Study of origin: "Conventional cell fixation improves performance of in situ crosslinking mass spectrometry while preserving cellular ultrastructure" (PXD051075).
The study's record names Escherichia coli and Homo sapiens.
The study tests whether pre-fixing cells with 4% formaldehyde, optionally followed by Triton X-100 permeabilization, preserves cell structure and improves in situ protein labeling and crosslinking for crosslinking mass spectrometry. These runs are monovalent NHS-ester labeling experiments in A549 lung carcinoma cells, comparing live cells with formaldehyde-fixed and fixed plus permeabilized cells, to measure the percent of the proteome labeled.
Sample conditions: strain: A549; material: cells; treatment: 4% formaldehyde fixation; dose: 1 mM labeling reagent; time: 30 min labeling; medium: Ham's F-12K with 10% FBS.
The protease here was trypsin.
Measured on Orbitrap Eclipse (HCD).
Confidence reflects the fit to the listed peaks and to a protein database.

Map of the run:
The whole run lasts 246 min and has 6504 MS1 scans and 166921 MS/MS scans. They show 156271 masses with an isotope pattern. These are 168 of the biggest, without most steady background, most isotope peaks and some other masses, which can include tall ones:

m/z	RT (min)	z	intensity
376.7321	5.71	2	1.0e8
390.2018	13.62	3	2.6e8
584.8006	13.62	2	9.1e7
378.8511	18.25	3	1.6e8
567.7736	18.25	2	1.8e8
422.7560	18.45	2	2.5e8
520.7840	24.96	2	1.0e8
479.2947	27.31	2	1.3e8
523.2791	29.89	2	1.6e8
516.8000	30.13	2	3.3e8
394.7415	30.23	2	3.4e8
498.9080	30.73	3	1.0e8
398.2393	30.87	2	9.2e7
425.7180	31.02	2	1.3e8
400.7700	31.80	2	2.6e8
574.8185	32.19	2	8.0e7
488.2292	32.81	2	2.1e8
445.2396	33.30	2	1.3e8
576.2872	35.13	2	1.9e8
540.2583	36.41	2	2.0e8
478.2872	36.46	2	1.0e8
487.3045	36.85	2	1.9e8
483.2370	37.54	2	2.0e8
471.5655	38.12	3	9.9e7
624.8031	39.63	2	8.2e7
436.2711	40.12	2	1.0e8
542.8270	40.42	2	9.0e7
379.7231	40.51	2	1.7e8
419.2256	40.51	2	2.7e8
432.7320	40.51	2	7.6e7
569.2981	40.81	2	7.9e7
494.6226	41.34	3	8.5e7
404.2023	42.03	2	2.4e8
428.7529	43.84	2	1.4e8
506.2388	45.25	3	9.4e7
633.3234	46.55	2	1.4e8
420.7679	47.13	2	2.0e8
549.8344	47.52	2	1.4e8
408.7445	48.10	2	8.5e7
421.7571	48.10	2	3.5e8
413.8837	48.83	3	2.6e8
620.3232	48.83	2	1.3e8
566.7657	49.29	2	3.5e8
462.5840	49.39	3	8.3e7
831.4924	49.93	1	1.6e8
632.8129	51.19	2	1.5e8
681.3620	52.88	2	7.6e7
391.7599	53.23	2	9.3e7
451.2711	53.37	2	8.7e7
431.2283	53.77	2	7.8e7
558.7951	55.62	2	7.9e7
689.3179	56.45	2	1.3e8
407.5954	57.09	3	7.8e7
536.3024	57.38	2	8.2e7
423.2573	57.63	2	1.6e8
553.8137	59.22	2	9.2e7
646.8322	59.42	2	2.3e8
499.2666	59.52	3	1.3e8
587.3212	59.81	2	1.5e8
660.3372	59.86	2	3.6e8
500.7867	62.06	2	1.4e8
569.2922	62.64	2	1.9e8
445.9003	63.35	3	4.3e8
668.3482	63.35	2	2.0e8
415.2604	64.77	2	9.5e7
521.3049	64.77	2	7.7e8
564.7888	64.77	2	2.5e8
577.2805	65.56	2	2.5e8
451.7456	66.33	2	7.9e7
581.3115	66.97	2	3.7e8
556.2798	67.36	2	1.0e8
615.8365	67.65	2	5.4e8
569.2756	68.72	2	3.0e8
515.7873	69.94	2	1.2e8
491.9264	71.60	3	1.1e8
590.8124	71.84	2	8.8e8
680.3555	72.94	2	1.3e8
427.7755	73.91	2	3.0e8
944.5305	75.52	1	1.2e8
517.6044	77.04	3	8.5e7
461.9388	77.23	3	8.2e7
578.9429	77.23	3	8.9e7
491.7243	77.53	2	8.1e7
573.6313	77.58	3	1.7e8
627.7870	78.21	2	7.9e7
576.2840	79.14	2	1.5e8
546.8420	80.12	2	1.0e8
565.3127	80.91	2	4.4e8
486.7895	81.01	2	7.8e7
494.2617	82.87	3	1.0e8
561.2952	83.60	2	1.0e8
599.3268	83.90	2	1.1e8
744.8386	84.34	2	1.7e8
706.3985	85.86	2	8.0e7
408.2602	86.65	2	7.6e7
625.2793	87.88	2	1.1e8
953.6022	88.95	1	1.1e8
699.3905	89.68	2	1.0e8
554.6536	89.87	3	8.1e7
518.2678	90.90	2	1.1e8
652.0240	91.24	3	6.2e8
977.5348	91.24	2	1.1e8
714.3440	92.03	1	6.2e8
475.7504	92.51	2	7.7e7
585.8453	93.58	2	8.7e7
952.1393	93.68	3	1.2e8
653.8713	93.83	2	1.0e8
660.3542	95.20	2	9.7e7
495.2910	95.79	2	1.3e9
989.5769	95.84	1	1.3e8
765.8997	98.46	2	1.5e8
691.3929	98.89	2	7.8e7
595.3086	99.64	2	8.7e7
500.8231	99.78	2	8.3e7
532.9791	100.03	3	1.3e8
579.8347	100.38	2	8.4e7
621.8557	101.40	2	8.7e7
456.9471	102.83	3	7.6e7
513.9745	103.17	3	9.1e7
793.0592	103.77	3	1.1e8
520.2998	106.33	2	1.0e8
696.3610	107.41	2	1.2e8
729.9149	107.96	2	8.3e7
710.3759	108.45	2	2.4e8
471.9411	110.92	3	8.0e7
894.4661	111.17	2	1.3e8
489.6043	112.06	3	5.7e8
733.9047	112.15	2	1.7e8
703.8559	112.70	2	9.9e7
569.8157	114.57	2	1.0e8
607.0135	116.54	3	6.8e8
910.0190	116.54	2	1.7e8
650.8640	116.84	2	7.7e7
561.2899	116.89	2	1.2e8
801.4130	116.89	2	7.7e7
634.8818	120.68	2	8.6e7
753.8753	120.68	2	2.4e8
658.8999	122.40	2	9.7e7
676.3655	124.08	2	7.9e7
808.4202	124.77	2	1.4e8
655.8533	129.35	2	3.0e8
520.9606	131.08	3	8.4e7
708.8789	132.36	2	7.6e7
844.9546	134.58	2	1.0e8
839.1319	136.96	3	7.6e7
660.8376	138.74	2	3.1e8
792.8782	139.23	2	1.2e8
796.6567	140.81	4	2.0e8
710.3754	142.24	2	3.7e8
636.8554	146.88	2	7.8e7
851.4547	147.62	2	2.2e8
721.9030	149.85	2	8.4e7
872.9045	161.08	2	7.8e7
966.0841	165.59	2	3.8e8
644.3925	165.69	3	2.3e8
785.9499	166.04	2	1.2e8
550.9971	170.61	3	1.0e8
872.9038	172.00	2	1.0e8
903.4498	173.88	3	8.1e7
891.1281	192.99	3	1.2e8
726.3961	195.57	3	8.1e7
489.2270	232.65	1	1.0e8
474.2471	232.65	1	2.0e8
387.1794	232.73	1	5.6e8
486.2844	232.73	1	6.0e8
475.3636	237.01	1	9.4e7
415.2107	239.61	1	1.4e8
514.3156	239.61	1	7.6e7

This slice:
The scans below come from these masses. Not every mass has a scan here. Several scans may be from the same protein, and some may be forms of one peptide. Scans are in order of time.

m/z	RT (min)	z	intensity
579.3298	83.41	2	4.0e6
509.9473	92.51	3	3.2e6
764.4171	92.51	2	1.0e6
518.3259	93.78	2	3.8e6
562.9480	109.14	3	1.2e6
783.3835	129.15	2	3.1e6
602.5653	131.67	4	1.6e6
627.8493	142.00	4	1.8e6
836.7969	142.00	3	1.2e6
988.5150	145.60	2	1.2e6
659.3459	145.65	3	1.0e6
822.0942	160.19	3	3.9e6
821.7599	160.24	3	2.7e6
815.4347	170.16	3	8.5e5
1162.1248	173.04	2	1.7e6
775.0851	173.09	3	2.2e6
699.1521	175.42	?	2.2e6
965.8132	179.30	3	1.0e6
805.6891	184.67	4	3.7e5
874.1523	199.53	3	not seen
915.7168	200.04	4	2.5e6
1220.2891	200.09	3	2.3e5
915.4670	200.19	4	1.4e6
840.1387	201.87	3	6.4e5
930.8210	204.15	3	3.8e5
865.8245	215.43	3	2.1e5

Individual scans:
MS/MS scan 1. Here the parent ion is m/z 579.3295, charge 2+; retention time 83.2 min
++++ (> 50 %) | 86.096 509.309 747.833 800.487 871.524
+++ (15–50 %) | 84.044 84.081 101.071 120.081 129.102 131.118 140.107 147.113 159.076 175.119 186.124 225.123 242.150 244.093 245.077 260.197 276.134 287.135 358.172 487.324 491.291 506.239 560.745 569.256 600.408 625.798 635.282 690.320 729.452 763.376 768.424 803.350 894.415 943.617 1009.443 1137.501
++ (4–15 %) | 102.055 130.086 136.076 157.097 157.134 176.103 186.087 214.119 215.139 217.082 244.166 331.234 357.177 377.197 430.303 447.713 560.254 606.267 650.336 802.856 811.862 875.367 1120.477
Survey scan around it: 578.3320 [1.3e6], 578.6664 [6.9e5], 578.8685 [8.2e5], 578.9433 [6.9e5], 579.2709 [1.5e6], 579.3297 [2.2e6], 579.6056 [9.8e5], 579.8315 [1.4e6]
Sequence: TGQAAELGGLLK
Estimated confidence: 99%
Marked peaks: Imm-E-H2O (84.044), Imm-K-NH3 (84.081), Imm-L/I (86.096), Imm-Q (101.071), Imm-E (102.055), y1-H2O (129.102), y1-NH3 (130.086), y1 (147.113), b2 (159.076), y2 (260.197), b3 (287.135), internal ELGG (357.177), b4 (358.172), y4 (430.303), y5 (487.324), y10-H2O^2 (491.291), y6 (600.408), y7 (729.452), y8 (800.487), y9 (871.524)

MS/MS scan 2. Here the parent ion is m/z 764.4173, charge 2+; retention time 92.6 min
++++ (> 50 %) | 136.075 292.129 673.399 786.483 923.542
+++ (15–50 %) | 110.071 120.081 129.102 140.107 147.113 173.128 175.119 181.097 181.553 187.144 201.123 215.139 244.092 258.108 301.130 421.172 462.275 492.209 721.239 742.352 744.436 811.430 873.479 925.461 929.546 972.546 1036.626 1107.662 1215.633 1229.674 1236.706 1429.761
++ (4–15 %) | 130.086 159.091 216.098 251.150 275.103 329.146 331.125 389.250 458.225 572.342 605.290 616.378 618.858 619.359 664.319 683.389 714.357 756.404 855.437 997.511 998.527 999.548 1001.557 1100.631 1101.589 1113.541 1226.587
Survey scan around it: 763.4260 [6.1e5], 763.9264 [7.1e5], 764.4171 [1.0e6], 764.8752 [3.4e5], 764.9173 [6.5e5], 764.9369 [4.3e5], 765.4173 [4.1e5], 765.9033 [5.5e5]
Sequence: YQEALHLGSQLLR
Estimated confidence: 99%
Marked peaks: Imm-H (110.071), Imm-Y (136.075), y1 (175.119), internal SQ (216.098), internal LH (251.150), internal QE (258.108), b2-NH3 (275.103), b2 (292.129), internal QEA (329.146), b3 (421.172), y8^2 (462.275), b4 (492.209), b5 (605.290), y5 (616.378), y11^2 (618.858), y11^2 M+1 (619.359), y6 (673.399), a6 (714.357), b6 (742.352), y7 (786.483), b7 (855.437), y8 (923.542), y9 (1036.626), y10 (1107.662), y11 (1236.706)

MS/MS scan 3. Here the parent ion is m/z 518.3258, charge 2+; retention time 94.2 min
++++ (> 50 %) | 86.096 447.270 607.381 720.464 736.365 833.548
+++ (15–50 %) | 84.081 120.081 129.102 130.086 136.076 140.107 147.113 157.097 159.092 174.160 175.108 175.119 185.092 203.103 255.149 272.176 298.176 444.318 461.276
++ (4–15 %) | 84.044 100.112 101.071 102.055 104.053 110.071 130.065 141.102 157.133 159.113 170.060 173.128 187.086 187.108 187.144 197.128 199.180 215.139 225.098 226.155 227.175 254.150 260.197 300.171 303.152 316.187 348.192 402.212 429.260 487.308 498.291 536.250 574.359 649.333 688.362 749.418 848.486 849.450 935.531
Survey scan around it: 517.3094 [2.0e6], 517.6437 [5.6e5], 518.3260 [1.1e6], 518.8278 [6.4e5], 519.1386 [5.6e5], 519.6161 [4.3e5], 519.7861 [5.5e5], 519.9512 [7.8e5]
Sequence: TTILYK[Propionyl]LK
Estimated confidence: 90%
Marked peaks: Imm-K-NH3 (84.081), Imm-L/I (86.096), y1-H2O (129.102), y1-NH3 (130.086), Imm-Y (136.076), y1 (147.113), a2 (175.108), b2-H2O (185.092), internal TI-CO (187.144), internal TI-H2O (197.128), internal IL-CO (199.180), b2 (203.103), internal TI (215.139), internal IL (227.175), y2 (260.197), b3-H2O (298.176), b3 (316.187), internal YK[Propionyl] (348.192), y3 (444.318), internal LYK[Propionyl] (461.276), internal ILYK[Propionyl] (574.359), y4 (607.381), y5 (720.464), y6 (833.548)

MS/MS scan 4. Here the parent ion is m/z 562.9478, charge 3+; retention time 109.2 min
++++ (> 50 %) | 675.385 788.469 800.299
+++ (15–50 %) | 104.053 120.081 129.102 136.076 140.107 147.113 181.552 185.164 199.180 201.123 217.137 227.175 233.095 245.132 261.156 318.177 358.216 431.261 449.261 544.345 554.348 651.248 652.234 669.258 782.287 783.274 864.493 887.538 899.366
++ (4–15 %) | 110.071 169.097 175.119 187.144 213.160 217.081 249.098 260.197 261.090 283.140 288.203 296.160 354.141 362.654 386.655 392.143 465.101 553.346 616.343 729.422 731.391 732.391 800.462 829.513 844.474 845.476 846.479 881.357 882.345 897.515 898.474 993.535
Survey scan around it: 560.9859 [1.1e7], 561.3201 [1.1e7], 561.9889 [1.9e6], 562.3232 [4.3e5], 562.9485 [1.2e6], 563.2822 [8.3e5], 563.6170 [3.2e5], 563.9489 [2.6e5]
Sequence: QHSNSN[Deamidated]MVIMLIGNK
Estimated confidence: 55%
Lower-ranked matches: QHSN[Deamidated]SNMVIMLIGNK 30%; Q[Deamidated]HSNSNMVIMLIGNK 15%
The fragments leave the site open.
Marked peaks for the first candidate: Imm-M (104.053), Imm-H (110.071), y1-H2O (129.102), y1 (147.113), internal VI-CO (185.164), internal LI-CO (199.180), internal VI (213.160), internal IM-CO (217.137), internal LI (227.175), internal IM (245.132), b2-NH3 (249.098), y2 (261.156), y3 (318.177), internal IML (358.216), b7-NH3^2 (392.143), y4 (431.261), y5 (544.345), b6-H2O (651.248), b6-NH3 (652.234), b6 (669.258), y6 (675.385), b7-H2O (782.287), b7-NH3 (783.274), y7 (788.469), b7 (800.299), b8-H2O (881.357), b8-NH3 (882.345), y8 (887.538), b8 (899.366)

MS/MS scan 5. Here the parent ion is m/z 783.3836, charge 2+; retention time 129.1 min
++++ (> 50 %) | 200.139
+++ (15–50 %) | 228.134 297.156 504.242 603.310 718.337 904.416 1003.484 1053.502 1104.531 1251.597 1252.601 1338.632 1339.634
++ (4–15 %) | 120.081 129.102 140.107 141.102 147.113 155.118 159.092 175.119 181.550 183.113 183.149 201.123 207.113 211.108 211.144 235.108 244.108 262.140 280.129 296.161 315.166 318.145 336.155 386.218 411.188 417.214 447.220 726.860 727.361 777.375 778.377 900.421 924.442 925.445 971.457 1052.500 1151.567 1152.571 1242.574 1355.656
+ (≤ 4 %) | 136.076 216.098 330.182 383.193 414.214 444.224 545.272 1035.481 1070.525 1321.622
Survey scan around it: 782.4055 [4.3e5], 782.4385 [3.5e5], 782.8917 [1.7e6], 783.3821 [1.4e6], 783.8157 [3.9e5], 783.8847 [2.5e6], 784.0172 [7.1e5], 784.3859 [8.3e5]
Sequence: NISFTVWDVGGQDK
Estimated confidence: 99%
Marked peaks: Imm-F (120.081), y1-H2O (129.102), y1 (147.113), Imm-W (159.092), internal IS-H2O (183.113), a2 (200.139), internal IS (201.123), internal SF-CO (207.113), b2-NH3 (211.108), b2 (228.134), internal SF (235.108), y2 (262.140), b3-H2O (297.156), b3 (315.166), internal SFT-H2O (318.145), internal SFT (336.155), b4-H2O (444.224), y4 (447.220), y5 (504.242), b5-H2O (545.272), y6 (603.310), y7 (718.337), y8 (904.416), y9 (1003.484), y10 (1104.531), y11 (1251.597), y11 M+1 (1252.601), y12 (1338.632), y12 M+1 (1339.634)
Apparently also in the isolation window: GLGWVQFSSEEGLR (2+), giving y1 (175.119), b4 (414.214), y7 (777.375), y8 (924.442), y9 (1052.500), y10 (1151.567)

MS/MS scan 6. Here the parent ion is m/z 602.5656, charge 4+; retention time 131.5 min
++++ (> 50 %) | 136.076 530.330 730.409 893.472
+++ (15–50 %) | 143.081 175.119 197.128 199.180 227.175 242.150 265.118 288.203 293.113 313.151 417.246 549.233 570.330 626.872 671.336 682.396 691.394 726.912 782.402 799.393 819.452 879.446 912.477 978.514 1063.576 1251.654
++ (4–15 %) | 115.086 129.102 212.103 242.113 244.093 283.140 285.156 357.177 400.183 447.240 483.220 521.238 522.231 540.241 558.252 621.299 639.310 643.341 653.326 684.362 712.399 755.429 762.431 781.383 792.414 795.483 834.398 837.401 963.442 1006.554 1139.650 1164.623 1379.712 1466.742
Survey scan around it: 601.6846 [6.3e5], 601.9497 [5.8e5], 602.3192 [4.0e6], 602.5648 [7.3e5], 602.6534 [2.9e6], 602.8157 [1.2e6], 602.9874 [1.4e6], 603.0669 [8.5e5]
Sequence: QDLPNAMNAAEITDKLGLHSLR
Estimated confidence: 99%
Marked peaks: y1 (175.119), b2 (244.093), internal PNA (283.140), y2 (288.203), b3 (357.177), y10^2 (570.330), b6-H2O (621.299), y11^2 (626.872), b6 (639.310), y6 (682.396), y19^3 (684.362), y12^2 (691.394), y13^2 (726.912), y14^2 (762.431), y7 (795.483), y15^2 (819.452), y10 (1139.650)
Apparently also in the isolation window: AAVPSGASTGIYEALELR (3+), giving b2 (143.081), b3 (242.150), y3 (417.246), y4 (530.330), y6 (730.409), b10 (799.393), y7 (893.472), b11 (912.477), y8 (1006.554), y9 (1063.576), y10 (1164.623), y11 (1251.654), y13 (1379.712), y14 (1466.742)

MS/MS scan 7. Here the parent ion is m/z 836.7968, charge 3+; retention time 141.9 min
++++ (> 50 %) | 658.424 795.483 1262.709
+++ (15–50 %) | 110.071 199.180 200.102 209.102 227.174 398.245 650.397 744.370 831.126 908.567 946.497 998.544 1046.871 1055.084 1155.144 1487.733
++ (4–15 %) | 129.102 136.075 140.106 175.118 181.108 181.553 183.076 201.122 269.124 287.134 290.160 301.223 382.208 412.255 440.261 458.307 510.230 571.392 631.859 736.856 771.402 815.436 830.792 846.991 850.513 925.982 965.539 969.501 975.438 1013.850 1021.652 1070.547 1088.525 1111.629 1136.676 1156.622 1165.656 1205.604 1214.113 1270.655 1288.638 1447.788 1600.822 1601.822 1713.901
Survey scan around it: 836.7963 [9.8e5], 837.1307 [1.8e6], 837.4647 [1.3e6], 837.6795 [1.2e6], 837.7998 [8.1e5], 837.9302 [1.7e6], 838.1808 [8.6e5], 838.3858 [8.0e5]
Sequence: AQSLLSTDREASIDILHSIVK[Propionyl]R
Estimated confidence: 90%
Marked peaks: Imm-H (110.071), y1 (175.118), b2-NH3 (183.076), internal LL-CO (199.180), b2 (200.102), internal SL (201.122), internal LL (227.174), b3-H2O (269.124), b3 (287.134), b4-H2O (382.208), y6^2 (398.245), y3 (458.307), y4 (571.392), y5 (658.424), b14^2 (744.370), y6 (795.483), parent-H2O^3 (830.792), parent-NH3^3 (831.126), y14^2 (846.991), y7 (908.567), b17^2 (925.982), b18^2 (969.501), y17^2 (998.544), y8 (1021.652), y18^2 (1055.084), y19^2 (1111.629), y9 (1136.676), y20^2 (1155.144), b14 (1487.733), b15 (1600.822), b15 M+1 (1601.822), b16 (1713.901)

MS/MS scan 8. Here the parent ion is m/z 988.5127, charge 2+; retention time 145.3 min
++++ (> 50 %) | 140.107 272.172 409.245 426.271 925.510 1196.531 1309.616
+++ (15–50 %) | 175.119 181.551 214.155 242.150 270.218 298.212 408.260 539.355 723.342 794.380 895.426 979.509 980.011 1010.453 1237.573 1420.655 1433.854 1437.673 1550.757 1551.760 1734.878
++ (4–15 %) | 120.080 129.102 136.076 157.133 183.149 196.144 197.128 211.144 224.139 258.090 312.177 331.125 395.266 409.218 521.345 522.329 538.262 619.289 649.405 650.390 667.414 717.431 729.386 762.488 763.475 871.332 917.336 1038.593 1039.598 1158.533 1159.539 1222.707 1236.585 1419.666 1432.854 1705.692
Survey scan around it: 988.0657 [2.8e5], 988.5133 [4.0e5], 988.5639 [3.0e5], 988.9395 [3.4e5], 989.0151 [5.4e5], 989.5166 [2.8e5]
Sequence: QIK[Propionyl]LQIWDTAGQESFR
Estimated confidence: 90%
Marked peaks: Imm-F (120.080), y1 (175.119), a2 (214.155), b2-H2O (224.139), b2 (242.150), internal IK[Propionyl]-CO (270.218), internal IK[Propionyl] (298.212), b3-H2O (408.260), y3 (409.218), b3-NH3 (409.245), b3 (426.271), b4-H2O (521.345), b4-NH3 (522.329), y4 (538.262), b4 (539.355), b5-H2O (649.405), b5-NH3 (650.390), b5 (667.414), y6 (723.342), b6-H2O (762.488), b6-NH3 (763.475), y7 (794.380), y8 (895.426), parent-H2O^2 (979.509), parent-H2O^2 M+1 (980.011), y9 (1010.453), y10 (1196.531), y11 (1309.616), y12-H2O (1419.666), y12-NH3 (1420.655), y12 (1437.673), y13 (1550.757), y13 M+1 (1551.760), y14 (1734.878)

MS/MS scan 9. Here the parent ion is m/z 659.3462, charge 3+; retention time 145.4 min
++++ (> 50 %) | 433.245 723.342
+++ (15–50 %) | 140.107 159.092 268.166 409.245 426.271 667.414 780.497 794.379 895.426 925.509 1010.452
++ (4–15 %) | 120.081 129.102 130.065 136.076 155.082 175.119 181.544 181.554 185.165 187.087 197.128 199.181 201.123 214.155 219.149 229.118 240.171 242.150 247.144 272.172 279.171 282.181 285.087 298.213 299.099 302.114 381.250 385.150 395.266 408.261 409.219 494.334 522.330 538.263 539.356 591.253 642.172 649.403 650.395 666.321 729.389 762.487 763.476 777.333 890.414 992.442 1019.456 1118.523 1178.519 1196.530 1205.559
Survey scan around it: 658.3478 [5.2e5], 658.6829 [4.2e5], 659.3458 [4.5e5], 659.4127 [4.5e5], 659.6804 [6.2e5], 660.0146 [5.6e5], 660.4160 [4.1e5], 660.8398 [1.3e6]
The same neutral mass as scan 8, in a different charge state and at about the same time. Recurring here: that scan's y1, y3, y4, y6, y7, y8, y9 and y10.
Sequence: QIK[Propionyl]LQIWDTAGQESFR
Estimated confidence: 90%
Marked peaks: Imm-F (120.081), Imm-W (159.092), y1 (175.119), a2 (214.155), b2 (242.150), internal IK[Propionyl] (298.213), internal WD (302.114), b3-H2O (408.261), y3 (409.219), b3-NH3 (409.245), b3 (426.271), b4-NH3 (522.330), y4 (538.263), b4 (539.356), b5-H2O (649.403), y5 (666.321), b5 (667.414), y6 (723.342), b6-H2O (762.487), b6-NH3 (763.476), b6 (780.497), y7 (794.379), y8 (895.426), y9-H2O (992.442), y9 (1010.452), y10-H2O (1178.519), y10 (1196.530)

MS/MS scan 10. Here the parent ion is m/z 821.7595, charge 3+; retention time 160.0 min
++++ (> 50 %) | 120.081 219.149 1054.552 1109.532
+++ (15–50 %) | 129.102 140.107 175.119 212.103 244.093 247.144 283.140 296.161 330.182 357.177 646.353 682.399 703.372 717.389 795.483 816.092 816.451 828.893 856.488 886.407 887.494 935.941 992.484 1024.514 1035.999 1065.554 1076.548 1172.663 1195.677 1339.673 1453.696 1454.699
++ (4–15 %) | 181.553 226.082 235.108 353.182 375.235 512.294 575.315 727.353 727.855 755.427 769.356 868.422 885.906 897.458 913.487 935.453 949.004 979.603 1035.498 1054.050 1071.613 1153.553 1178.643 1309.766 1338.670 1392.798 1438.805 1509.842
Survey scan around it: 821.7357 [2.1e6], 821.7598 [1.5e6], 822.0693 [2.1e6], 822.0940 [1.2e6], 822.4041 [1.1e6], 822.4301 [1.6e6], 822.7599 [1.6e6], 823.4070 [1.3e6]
Sequence: QDLPNAMNAAEITDK[Propionyl]LGLHSLR
Estimated confidence: 40%
Marked peaks: y1 (175.119), b2-H2O (226.082), b2 (244.093), internal PNA (283.140), b3 (357.177), y3 (375.235), y4 (512.294), y6 (682.399), y7 (795.483), parent-NH3^3 (816.092), y8 (979.603), y19^2 (1054.050), y10-NH3 (1178.643), y10 (1195.677)

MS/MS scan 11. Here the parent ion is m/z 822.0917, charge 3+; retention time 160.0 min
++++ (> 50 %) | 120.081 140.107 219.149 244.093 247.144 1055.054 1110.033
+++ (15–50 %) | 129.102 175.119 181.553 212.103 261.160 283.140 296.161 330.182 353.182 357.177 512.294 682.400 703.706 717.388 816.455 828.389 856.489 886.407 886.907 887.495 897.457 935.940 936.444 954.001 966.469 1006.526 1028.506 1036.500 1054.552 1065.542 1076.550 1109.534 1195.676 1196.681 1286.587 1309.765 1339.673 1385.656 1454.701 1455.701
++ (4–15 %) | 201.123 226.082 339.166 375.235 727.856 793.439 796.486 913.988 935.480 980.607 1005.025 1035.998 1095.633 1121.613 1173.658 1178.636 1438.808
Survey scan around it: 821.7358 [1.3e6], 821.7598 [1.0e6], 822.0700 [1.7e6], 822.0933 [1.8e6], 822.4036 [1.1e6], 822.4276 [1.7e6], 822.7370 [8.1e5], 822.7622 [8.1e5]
Compared with scan 6, the neutral mass is about 57.02 Da heavier. Shared peaks include that scan's b2, b3, y1 and y6. Moved by the same mass: scan 6's y10 to 1196.681.
Sequence: QDLPNAMNAAEITDK[Carbamidomethyl]LGLHSLR
Estimated confidence: 70%
Marked peaks: y1 (175.119), b2-H2O (226.082), b2 (244.093), internal PNA (283.140), b3-H2O (339.166), b3 (357.177), y3 (375.235), y4 (512.294), y6 (682.400), y8 (980.607), y19^2 (1054.552), y9 (1095.633), y10 (1196.681), y11 (1309.765), y12 (1438.808)

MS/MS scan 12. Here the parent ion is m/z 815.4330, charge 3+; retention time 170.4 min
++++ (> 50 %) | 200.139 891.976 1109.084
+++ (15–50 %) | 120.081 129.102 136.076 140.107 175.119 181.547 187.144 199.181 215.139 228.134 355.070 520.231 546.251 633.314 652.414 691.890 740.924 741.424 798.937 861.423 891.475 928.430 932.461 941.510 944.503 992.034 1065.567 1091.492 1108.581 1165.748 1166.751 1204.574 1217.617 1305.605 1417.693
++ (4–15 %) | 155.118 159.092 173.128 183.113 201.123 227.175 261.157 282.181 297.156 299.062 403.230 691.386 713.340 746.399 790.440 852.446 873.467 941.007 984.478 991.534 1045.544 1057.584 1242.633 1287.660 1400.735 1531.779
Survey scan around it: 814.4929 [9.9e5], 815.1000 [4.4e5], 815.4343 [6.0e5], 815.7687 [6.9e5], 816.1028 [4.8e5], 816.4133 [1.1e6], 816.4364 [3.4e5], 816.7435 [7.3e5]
Sequence: NISFTVWDVGGQDK[Carbamidomethyl]IRPLWR
Estimated confidence: 35%
Lower-ranked matches: NISFTVWDVGGQD[Carbamidomethyl]KIRPLWR 5%
The fragments leave the site open.
Marked peaks for the first candidate: Imm-F (120.081), Imm-W (159.092), y1 (175.119), a2 (200.139), b2 (228.134), b3-H2O (297.156), b5-NH3 (546.251), y11^2 (691.890), y12^2 (741.424), y13^2 (798.937), y14^2 (891.976), y15^2 (941.510), y16^2 (992.034), y17^2 (1065.567), y18^2 (1109.084)

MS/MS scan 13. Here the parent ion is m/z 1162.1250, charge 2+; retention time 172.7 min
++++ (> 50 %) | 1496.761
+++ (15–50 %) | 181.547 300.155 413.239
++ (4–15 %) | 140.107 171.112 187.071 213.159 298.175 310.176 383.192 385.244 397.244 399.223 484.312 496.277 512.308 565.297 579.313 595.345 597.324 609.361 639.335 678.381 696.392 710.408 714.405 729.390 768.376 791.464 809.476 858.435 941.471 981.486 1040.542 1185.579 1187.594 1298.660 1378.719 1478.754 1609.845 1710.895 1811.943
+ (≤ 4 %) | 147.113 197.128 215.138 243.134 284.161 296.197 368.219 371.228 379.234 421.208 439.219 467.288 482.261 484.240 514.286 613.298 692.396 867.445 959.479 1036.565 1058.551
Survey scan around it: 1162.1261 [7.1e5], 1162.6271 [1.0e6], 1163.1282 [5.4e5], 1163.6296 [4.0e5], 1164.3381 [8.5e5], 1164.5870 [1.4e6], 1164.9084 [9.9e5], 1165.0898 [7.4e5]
Sequence: LGEIVTTIPTIGFNVETVEYK
Estimated confidence: 99%
Marked peaks: y1 (147.113), b2 (171.112), internal GE (187.071), internal TI-H2O (197.128), internal IV (213.159), internal TI (215.138), internal EI (243.134), b3 (300.155), y2 (310.176), a4 (385.244), internal GEIV (399.223), b4 (413.239), y3-H2O (421.208), y3 (439.219), a5 (484.312), b5 (512.308), b6-H2O (595.345), y5 (639.335), b7-H2O (696.392), b7 (714.405), y6 (768.376), b8-H2O (809.476), y7 (867.445), y8 (981.486), y10 (1185.579), y11 (1298.660), y13-H2O (1478.754), y13 (1496.761), y14 (1609.845), y15 (1710.895), y16 (1811.943)

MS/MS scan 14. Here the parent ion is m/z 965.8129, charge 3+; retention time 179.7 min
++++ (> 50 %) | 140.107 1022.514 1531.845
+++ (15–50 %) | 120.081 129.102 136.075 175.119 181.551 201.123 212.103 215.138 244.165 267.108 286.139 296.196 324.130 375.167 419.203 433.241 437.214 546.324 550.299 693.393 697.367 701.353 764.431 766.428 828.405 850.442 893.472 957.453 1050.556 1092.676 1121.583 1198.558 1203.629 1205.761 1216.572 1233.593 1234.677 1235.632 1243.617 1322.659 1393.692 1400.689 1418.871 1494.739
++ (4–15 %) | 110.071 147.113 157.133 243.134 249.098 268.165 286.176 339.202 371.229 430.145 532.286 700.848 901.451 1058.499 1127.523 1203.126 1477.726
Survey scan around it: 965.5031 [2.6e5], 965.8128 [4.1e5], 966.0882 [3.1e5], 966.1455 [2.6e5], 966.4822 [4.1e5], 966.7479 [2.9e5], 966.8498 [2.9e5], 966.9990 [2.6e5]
Sequence: EHGLIFMETSAK[Propionyl]TASNVEEAFINTAK at M+1
Estimated confidence: 90%
Marked peaks: Imm-H (110.071), Imm-F (120.081), y1-H2O (129.102), y1 (147.113), y2-NH3 (201.123), b2-H2O (249.098), b2 (267.108), internal K[Propionyl]T-H2O (268.165), internal K[Propionyl]T (286.176), b3 (324.130), b4-H2O (419.203), y4 (433.241), b4 (437.214), b5-H2O (532.286), y5 (546.324), b5 (550.299), y6 (693.393), b6 (697.367), b12^2 (700.848), b12^2 M+1 (701.353), y7 (764.431), b7 (828.405), y8 (893.472), b8 (957.453), y9 (1022.514), b9 (1058.499), y10 (1121.583), b10-H2O (1127.523), b11-H2O (1198.558), b11 (1216.572), y11 (1235.632), y12 (1322.659), y13 (1393.692), b12 (1400.689), y14-NH3 (1477.726), y14 (1494.739)

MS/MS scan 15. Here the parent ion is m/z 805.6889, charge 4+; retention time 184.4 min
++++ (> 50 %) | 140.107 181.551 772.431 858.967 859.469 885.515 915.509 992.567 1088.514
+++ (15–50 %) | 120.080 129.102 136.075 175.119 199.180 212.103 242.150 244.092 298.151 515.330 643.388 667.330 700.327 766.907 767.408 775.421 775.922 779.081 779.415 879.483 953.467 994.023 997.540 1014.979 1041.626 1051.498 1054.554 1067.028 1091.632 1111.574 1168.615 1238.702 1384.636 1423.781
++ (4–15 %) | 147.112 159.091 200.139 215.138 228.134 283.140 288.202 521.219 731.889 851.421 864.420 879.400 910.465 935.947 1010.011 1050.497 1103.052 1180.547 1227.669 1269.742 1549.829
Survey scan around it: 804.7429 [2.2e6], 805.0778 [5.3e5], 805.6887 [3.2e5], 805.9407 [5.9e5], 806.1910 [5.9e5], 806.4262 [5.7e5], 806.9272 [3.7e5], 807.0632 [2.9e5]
Sequence: AELRDDPIISTHLAK[Propionyl]LYDNLLEQNLIR
Estimated confidence: 90%
Marked peaks: Imm-Y (136.075), y1 (175.119), y2 (288.202), y4 (515.330), y5 (643.388), b6 (700.327), b14^2 (766.907), b14^2 M+1 (767.408), y6 (772.431), b20^3 (779.081), b20^3 M+1 (779.415), b15^2 (858.967), b15^2 M+1 (859.469), y7 (885.515), b8 (910.465), b16^2 (915.509), b18^2 (1054.554), b19^2 (1111.574), y10 (1227.669)

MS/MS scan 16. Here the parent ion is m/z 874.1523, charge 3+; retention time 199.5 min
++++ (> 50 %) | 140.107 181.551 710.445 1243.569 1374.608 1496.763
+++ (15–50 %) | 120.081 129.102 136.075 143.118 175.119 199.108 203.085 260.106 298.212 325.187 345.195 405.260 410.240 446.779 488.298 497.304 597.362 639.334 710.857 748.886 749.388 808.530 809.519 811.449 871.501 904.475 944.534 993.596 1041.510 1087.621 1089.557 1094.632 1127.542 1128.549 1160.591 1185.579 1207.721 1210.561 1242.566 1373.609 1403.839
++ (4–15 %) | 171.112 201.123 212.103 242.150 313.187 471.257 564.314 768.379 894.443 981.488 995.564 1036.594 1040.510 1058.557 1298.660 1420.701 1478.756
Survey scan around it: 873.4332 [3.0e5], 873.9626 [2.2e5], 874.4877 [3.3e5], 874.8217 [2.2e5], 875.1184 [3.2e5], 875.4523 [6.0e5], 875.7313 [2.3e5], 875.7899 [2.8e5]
Against scan 13, this peptide measures about 297.20 Da heavier. The peaks in common include that scan's y5, y6, y8, y10, y11 and y13. Shifted by that mass: that scan's b3 to 597.362 (b5 here), b4 to 710.445 (b6 here), b5 to 809.519 (b7 here).
Sequence: LK[Propionyl]LGEIVTTIPTIGFNVETVEYK
Estimated confidence: 90%
Marked peaks: Imm-F (120.081), y1-H2O (129.102), Imm-Y (136.075), b2 (298.212), b7^2 (405.260), b8-H2O^2 (446.779), b9-H2O^2 (497.304), b5 (597.362), y5 (639.334), b6 (710.445), y13^2 (748.886), y13^2 M+1 (749.388), y6 (768.379), b7 (809.519), y8 (981.488), b9-H2O (993.596), y9 (1128.549), y10 (1185.579), y11 (1298.660), y13-H2O (1478.756), y13 (1496.763)

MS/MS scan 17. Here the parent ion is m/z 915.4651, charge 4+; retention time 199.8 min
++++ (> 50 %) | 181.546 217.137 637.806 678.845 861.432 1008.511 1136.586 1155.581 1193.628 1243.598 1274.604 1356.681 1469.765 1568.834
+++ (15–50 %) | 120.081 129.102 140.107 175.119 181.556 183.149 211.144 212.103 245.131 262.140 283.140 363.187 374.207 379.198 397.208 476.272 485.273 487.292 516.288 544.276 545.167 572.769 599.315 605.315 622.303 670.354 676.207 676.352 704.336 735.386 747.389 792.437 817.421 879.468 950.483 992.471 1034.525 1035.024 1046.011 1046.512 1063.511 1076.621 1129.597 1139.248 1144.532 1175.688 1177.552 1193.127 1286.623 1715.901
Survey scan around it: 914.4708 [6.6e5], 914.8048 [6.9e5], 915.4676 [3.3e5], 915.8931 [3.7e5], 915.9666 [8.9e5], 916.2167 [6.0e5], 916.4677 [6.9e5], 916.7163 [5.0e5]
Sequence: MLAEDELRDAVLLVFANKQDLPNAMNAAEITDK
Estimated confidence: 99%
Marked peaks: Imm-F (120.081), y1-H2O (129.102), internal LP-CO (183.149), internal LP (211.144), internal PN (212.103), a2 (217.137), b2 (245.131), y2 (262.140), internal PNA (283.140), y3 (363.187), y4 (476.272), internal KQDL (485.273), b10^2 (572.769), y5 (605.315), b11^2 (622.303), y12^2 (637.806), y6 (676.352), b12^2 (678.845), b13^2 (735.386), y7 (747.389), y8 (861.432), y9 (992.471), y19^2 (1046.011), y19^2 M+1 (1046.512), y10 (1063.511), b20^2 (1136.586), b10 (1144.532), y11 (1177.552), b21^2 (1193.127), b21^2 M+1 (1193.628), b11 (1243.598), y12 (1274.604), b12 (1356.681), b13 (1469.765), b14 (1568.834), b15 (1715.901)

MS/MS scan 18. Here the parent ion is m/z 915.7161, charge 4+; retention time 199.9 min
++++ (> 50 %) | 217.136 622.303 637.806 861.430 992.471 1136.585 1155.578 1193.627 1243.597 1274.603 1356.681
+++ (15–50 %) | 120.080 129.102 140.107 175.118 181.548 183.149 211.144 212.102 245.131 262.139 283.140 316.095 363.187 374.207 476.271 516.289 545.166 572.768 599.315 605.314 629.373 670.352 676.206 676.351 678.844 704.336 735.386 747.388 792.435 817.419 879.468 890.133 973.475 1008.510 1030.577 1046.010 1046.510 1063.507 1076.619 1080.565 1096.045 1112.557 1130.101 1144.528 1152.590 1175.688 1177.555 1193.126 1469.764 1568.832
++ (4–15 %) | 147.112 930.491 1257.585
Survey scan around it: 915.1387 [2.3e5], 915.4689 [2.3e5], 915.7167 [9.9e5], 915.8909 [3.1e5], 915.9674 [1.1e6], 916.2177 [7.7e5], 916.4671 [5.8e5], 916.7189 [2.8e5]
Sequence: MLAEDELRDAVLLVFANKQDLPNAMNAAEITDK at M+1
Estimated confidence: 90%
Marked peaks: Imm-F (120.080), y1-H2O (129.102), y1 (147.112), internal LP-CO (183.149), internal LP (211.144), internal PN (212.102), a2 (217.136), b2 (245.131), y2 (262.139), internal PNA (283.140), y3 (363.187), y4 (476.271), b10^2 (572.768), y5 (605.314), b11^2 (622.303), y12^2 (637.806), y6 (676.351), b12^2 (678.844), b13^2 (735.386), y7 (747.388), y8 (861.430), y9 (992.471), y19^2 (1046.010), y19^2 M+1 (1046.510), y10 (1063.507), b20^2 (1136.585), b10 (1144.528), y11 (1177.555), b21^2 (1193.126), b21^2 M+1 (1193.627), b11 (1243.597), y12-NH3 (1257.585), y12 (1274.603), b12 (1356.681), b13 (1469.764), b14 (1568.832)

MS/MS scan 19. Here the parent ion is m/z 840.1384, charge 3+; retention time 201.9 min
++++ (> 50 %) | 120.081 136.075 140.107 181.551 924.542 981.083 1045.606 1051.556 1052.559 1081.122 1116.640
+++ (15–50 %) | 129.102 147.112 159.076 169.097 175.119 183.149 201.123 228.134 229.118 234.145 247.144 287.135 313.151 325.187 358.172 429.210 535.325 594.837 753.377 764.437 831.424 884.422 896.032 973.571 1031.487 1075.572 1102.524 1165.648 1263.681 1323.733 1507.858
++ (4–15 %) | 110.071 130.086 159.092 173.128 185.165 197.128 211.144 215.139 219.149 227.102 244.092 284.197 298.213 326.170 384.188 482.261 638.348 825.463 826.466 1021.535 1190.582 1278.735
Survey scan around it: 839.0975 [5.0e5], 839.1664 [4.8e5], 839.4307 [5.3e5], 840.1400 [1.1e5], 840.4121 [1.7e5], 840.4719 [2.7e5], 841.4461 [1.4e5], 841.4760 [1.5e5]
Relative to scan 1, this peptide measures about 1360.75 Da heavier. Shared peaks include that scan's b2, b3, b4 and y1.
Sequence: TGQAAELGGLLK[Propionyl]YVRPFLNSISK
Estimated confidence: 75%
Marked peaks: Imm-F (120.081), y1-H2O (129.102), y1-NH3 (130.086), Imm-Y (136.075), y1 (147.112), b2 (159.076), internal LGG (228.134), y2 (234.145), internal GLL (284.197), b3 (287.135), b4 (358.172), b5 (429.210), y15^2 (896.032), y16^2 (924.542), y17^2 (981.083), y18^2 (1045.606), y19^2 (1081.122), y20^2 (1116.640), y11 (1323.733), y12 (1507.858)

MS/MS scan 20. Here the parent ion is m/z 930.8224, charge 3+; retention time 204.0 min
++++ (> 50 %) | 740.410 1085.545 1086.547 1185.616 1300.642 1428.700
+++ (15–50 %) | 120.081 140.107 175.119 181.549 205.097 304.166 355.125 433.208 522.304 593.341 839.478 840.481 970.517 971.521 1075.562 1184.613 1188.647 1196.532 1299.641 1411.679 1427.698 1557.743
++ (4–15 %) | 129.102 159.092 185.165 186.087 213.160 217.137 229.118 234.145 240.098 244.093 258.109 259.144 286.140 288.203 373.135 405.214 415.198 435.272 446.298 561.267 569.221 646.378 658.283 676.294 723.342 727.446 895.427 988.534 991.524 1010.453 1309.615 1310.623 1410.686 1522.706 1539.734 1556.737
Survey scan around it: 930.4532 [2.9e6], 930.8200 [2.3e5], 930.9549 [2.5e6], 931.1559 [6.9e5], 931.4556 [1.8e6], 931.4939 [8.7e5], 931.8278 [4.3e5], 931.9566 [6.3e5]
Sequence: MITIDGK[Propionyl]QIK[Propionyl]LQIWDTAGQESFR
Estimated confidence: 35%
Marked peaks: Imm-F (120.081), Imm-W (159.092), y1 (175.119), a2 (217.137), y6 (723.342), y8 (895.427), y9 (1010.453), y10 (1196.532), y11 (1309.615), y11 M+1 (1310.623)

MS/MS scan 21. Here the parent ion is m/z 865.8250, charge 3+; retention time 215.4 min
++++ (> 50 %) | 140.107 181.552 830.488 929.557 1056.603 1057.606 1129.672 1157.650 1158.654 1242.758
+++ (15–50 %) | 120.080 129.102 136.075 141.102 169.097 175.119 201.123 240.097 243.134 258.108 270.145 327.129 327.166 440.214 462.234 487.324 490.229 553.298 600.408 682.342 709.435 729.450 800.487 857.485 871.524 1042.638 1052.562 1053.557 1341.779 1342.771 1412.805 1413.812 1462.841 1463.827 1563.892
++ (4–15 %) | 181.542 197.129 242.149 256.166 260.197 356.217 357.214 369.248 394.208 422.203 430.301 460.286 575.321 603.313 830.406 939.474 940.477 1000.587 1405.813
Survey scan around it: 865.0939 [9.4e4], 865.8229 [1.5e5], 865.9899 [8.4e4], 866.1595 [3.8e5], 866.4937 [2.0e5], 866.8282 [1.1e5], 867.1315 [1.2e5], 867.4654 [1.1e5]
Relative to scan 1, this peptide measures about 1437.81 Da heavier. The peaks in common include that scan's y2, y4, y5, y6, y7, y8 and y9.
Sequence: EQSILELGSLLAK[Propionyl]TGQAAELGGLLK
Estimated confidence: 90%
Marked peaks: y1-H2O (129.102), b2-H2O (240.097), b2 (258.108), y2 (260.197), b3-H2O (327.129), internal ILE (356.217), internal AK[Propionyl]T (357.214), internal LAK[Propionyl] (369.248), y4 (430.301), b4-H2O (440.214), y5 (487.324), b5-H2O (553.298), y6 (600.408), b6-H2O (682.342), y7 (729.450), y8 (800.487), y9 (871.524), b9-H2O (939.474), b9-H2O M+1 (940.477), b10-H2O (1052.562), y11 (1056.603), y11 M+1 (1057.606), y12 (1157.650), y12 M+1 (1158.654), y13 (1341.779), y13 M+1 (1342.771), y14 (1412.805)

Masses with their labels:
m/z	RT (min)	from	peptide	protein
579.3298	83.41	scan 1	TGQAAELGGLLK	PSMD11
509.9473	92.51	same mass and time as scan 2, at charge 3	YQEALHLGSQLLR	PSMD11
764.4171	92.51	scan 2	YQEALHLGSQLLR	PSMD11
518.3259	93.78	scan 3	TTILYK[Propionyl]LK	ARF1 (or a close relative)
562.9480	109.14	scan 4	QHSNSN[Deamidated]MVIMLIGNK (site uncertain)	RAB2A
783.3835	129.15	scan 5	NISFTVWDVGGQDK	ARF1 (or a close relative)
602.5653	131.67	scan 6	QDLPNAMNAAEITDKLGLHSLR	ARF1 (or a close relative)
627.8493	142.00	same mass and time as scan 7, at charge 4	AQSLLSTDREASIDILHSIVK[Propionyl]R	PSMD11
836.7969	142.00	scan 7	AQSLLSTDREASIDILHSIVK[Propionyl]R	PSMD11
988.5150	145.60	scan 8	QIK[Propionyl]LQIWDTAGQESFR	RAB2A (or a close relative)
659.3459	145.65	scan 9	QIK[Propionyl]LQIWDTAGQESFR	RAB2A (or a close relative)
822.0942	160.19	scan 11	QDLPNAMNAAEITDK[Carbamidomethyl]LGLHSLR (uncertain)	ARF1 (or a close relative), if the peptide is right
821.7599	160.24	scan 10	QDLPNAMNAAEITDK[Propionyl]LGLHSLR (only a guess)	ARF1 (or a close relative), if the peptide is right
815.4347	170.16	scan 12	NISFTVWDVGGQDK[Carbamidomethyl]IRPLWR (only a guess)	ARF1 (or a close relative), if the peptide is right
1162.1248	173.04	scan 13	LGEIVTTIPTIGFNVETVEYK	ARF1 (or a close relative)
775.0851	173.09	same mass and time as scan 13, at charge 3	LGEIVTTIPTIGFNVETVEYK	ARF1 (or a close relative)
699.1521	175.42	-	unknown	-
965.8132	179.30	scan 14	EHGLIFMETSAK[Propionyl]TASNVEEAFINTAK at M+1	RAB2A
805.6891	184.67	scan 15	AELRDDPIISTHLAK[Propionyl]LYDNLLEQNLIR	PSMD11
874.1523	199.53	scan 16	LK[Propionyl]LGEIVTTIPTIGFNVETVEYK	ARF1 (or a close relative)
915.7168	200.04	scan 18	MLAEDELRDAVLLVFANKQDLPNAMNAAEITDK at M+1	ARF1 (or a close relative)
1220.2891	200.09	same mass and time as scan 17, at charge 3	MLAEDELRDAVLLVFANKQDLPNAMNAAEITDK	ARF1 (or a close relative)
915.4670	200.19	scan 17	MLAEDELRDAVLLVFANKQDLPNAMNAAEITDK	ARF1 (or a close relative)
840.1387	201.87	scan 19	TGQAAELGGLLK[Propionyl]YVRPFLNSISK (uncertain)	PSMD11, if the peptide is right
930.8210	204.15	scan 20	MITIDGK[Propionyl]QIK[Propionyl]LQIWDTAGQESFR (only a guess)	RAB2A, if the peptide is right
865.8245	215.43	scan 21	EQSILELGSLLAK[Propionyl]TGQAAELGGLLK	PSMD11

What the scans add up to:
- Scans 1, 2, 7, 15 and 21: 5 peptides of 26S proteasome non-ATPase regulatory subunit 11 (PSMD11, O00231). These scans cover residues 12-33, 47-71, 143-155 and 311-337 of its 422 residues. Scan 19 may belong here too.
- Scans 3, 5, 6, 13, 16, 17 and 18: 6 peptides of ADP-ribosylation factor 1 (ARF1, P84077). These scans cover residues 31-73 and 110-149 of its 181 residues. Each could also come from a close relative. Scans 10, 11 and 12 may belong here too.
- Scans 4, 8, 9 and 14: 3 peptides of Ras-related protein Rab-2A (RAB2A, P61019). These scans cover residues 54-69, 106-120 and 140-165 of its 212 residues. 1 of the peptides could also come from a close relative. Scan 20 may belong here too.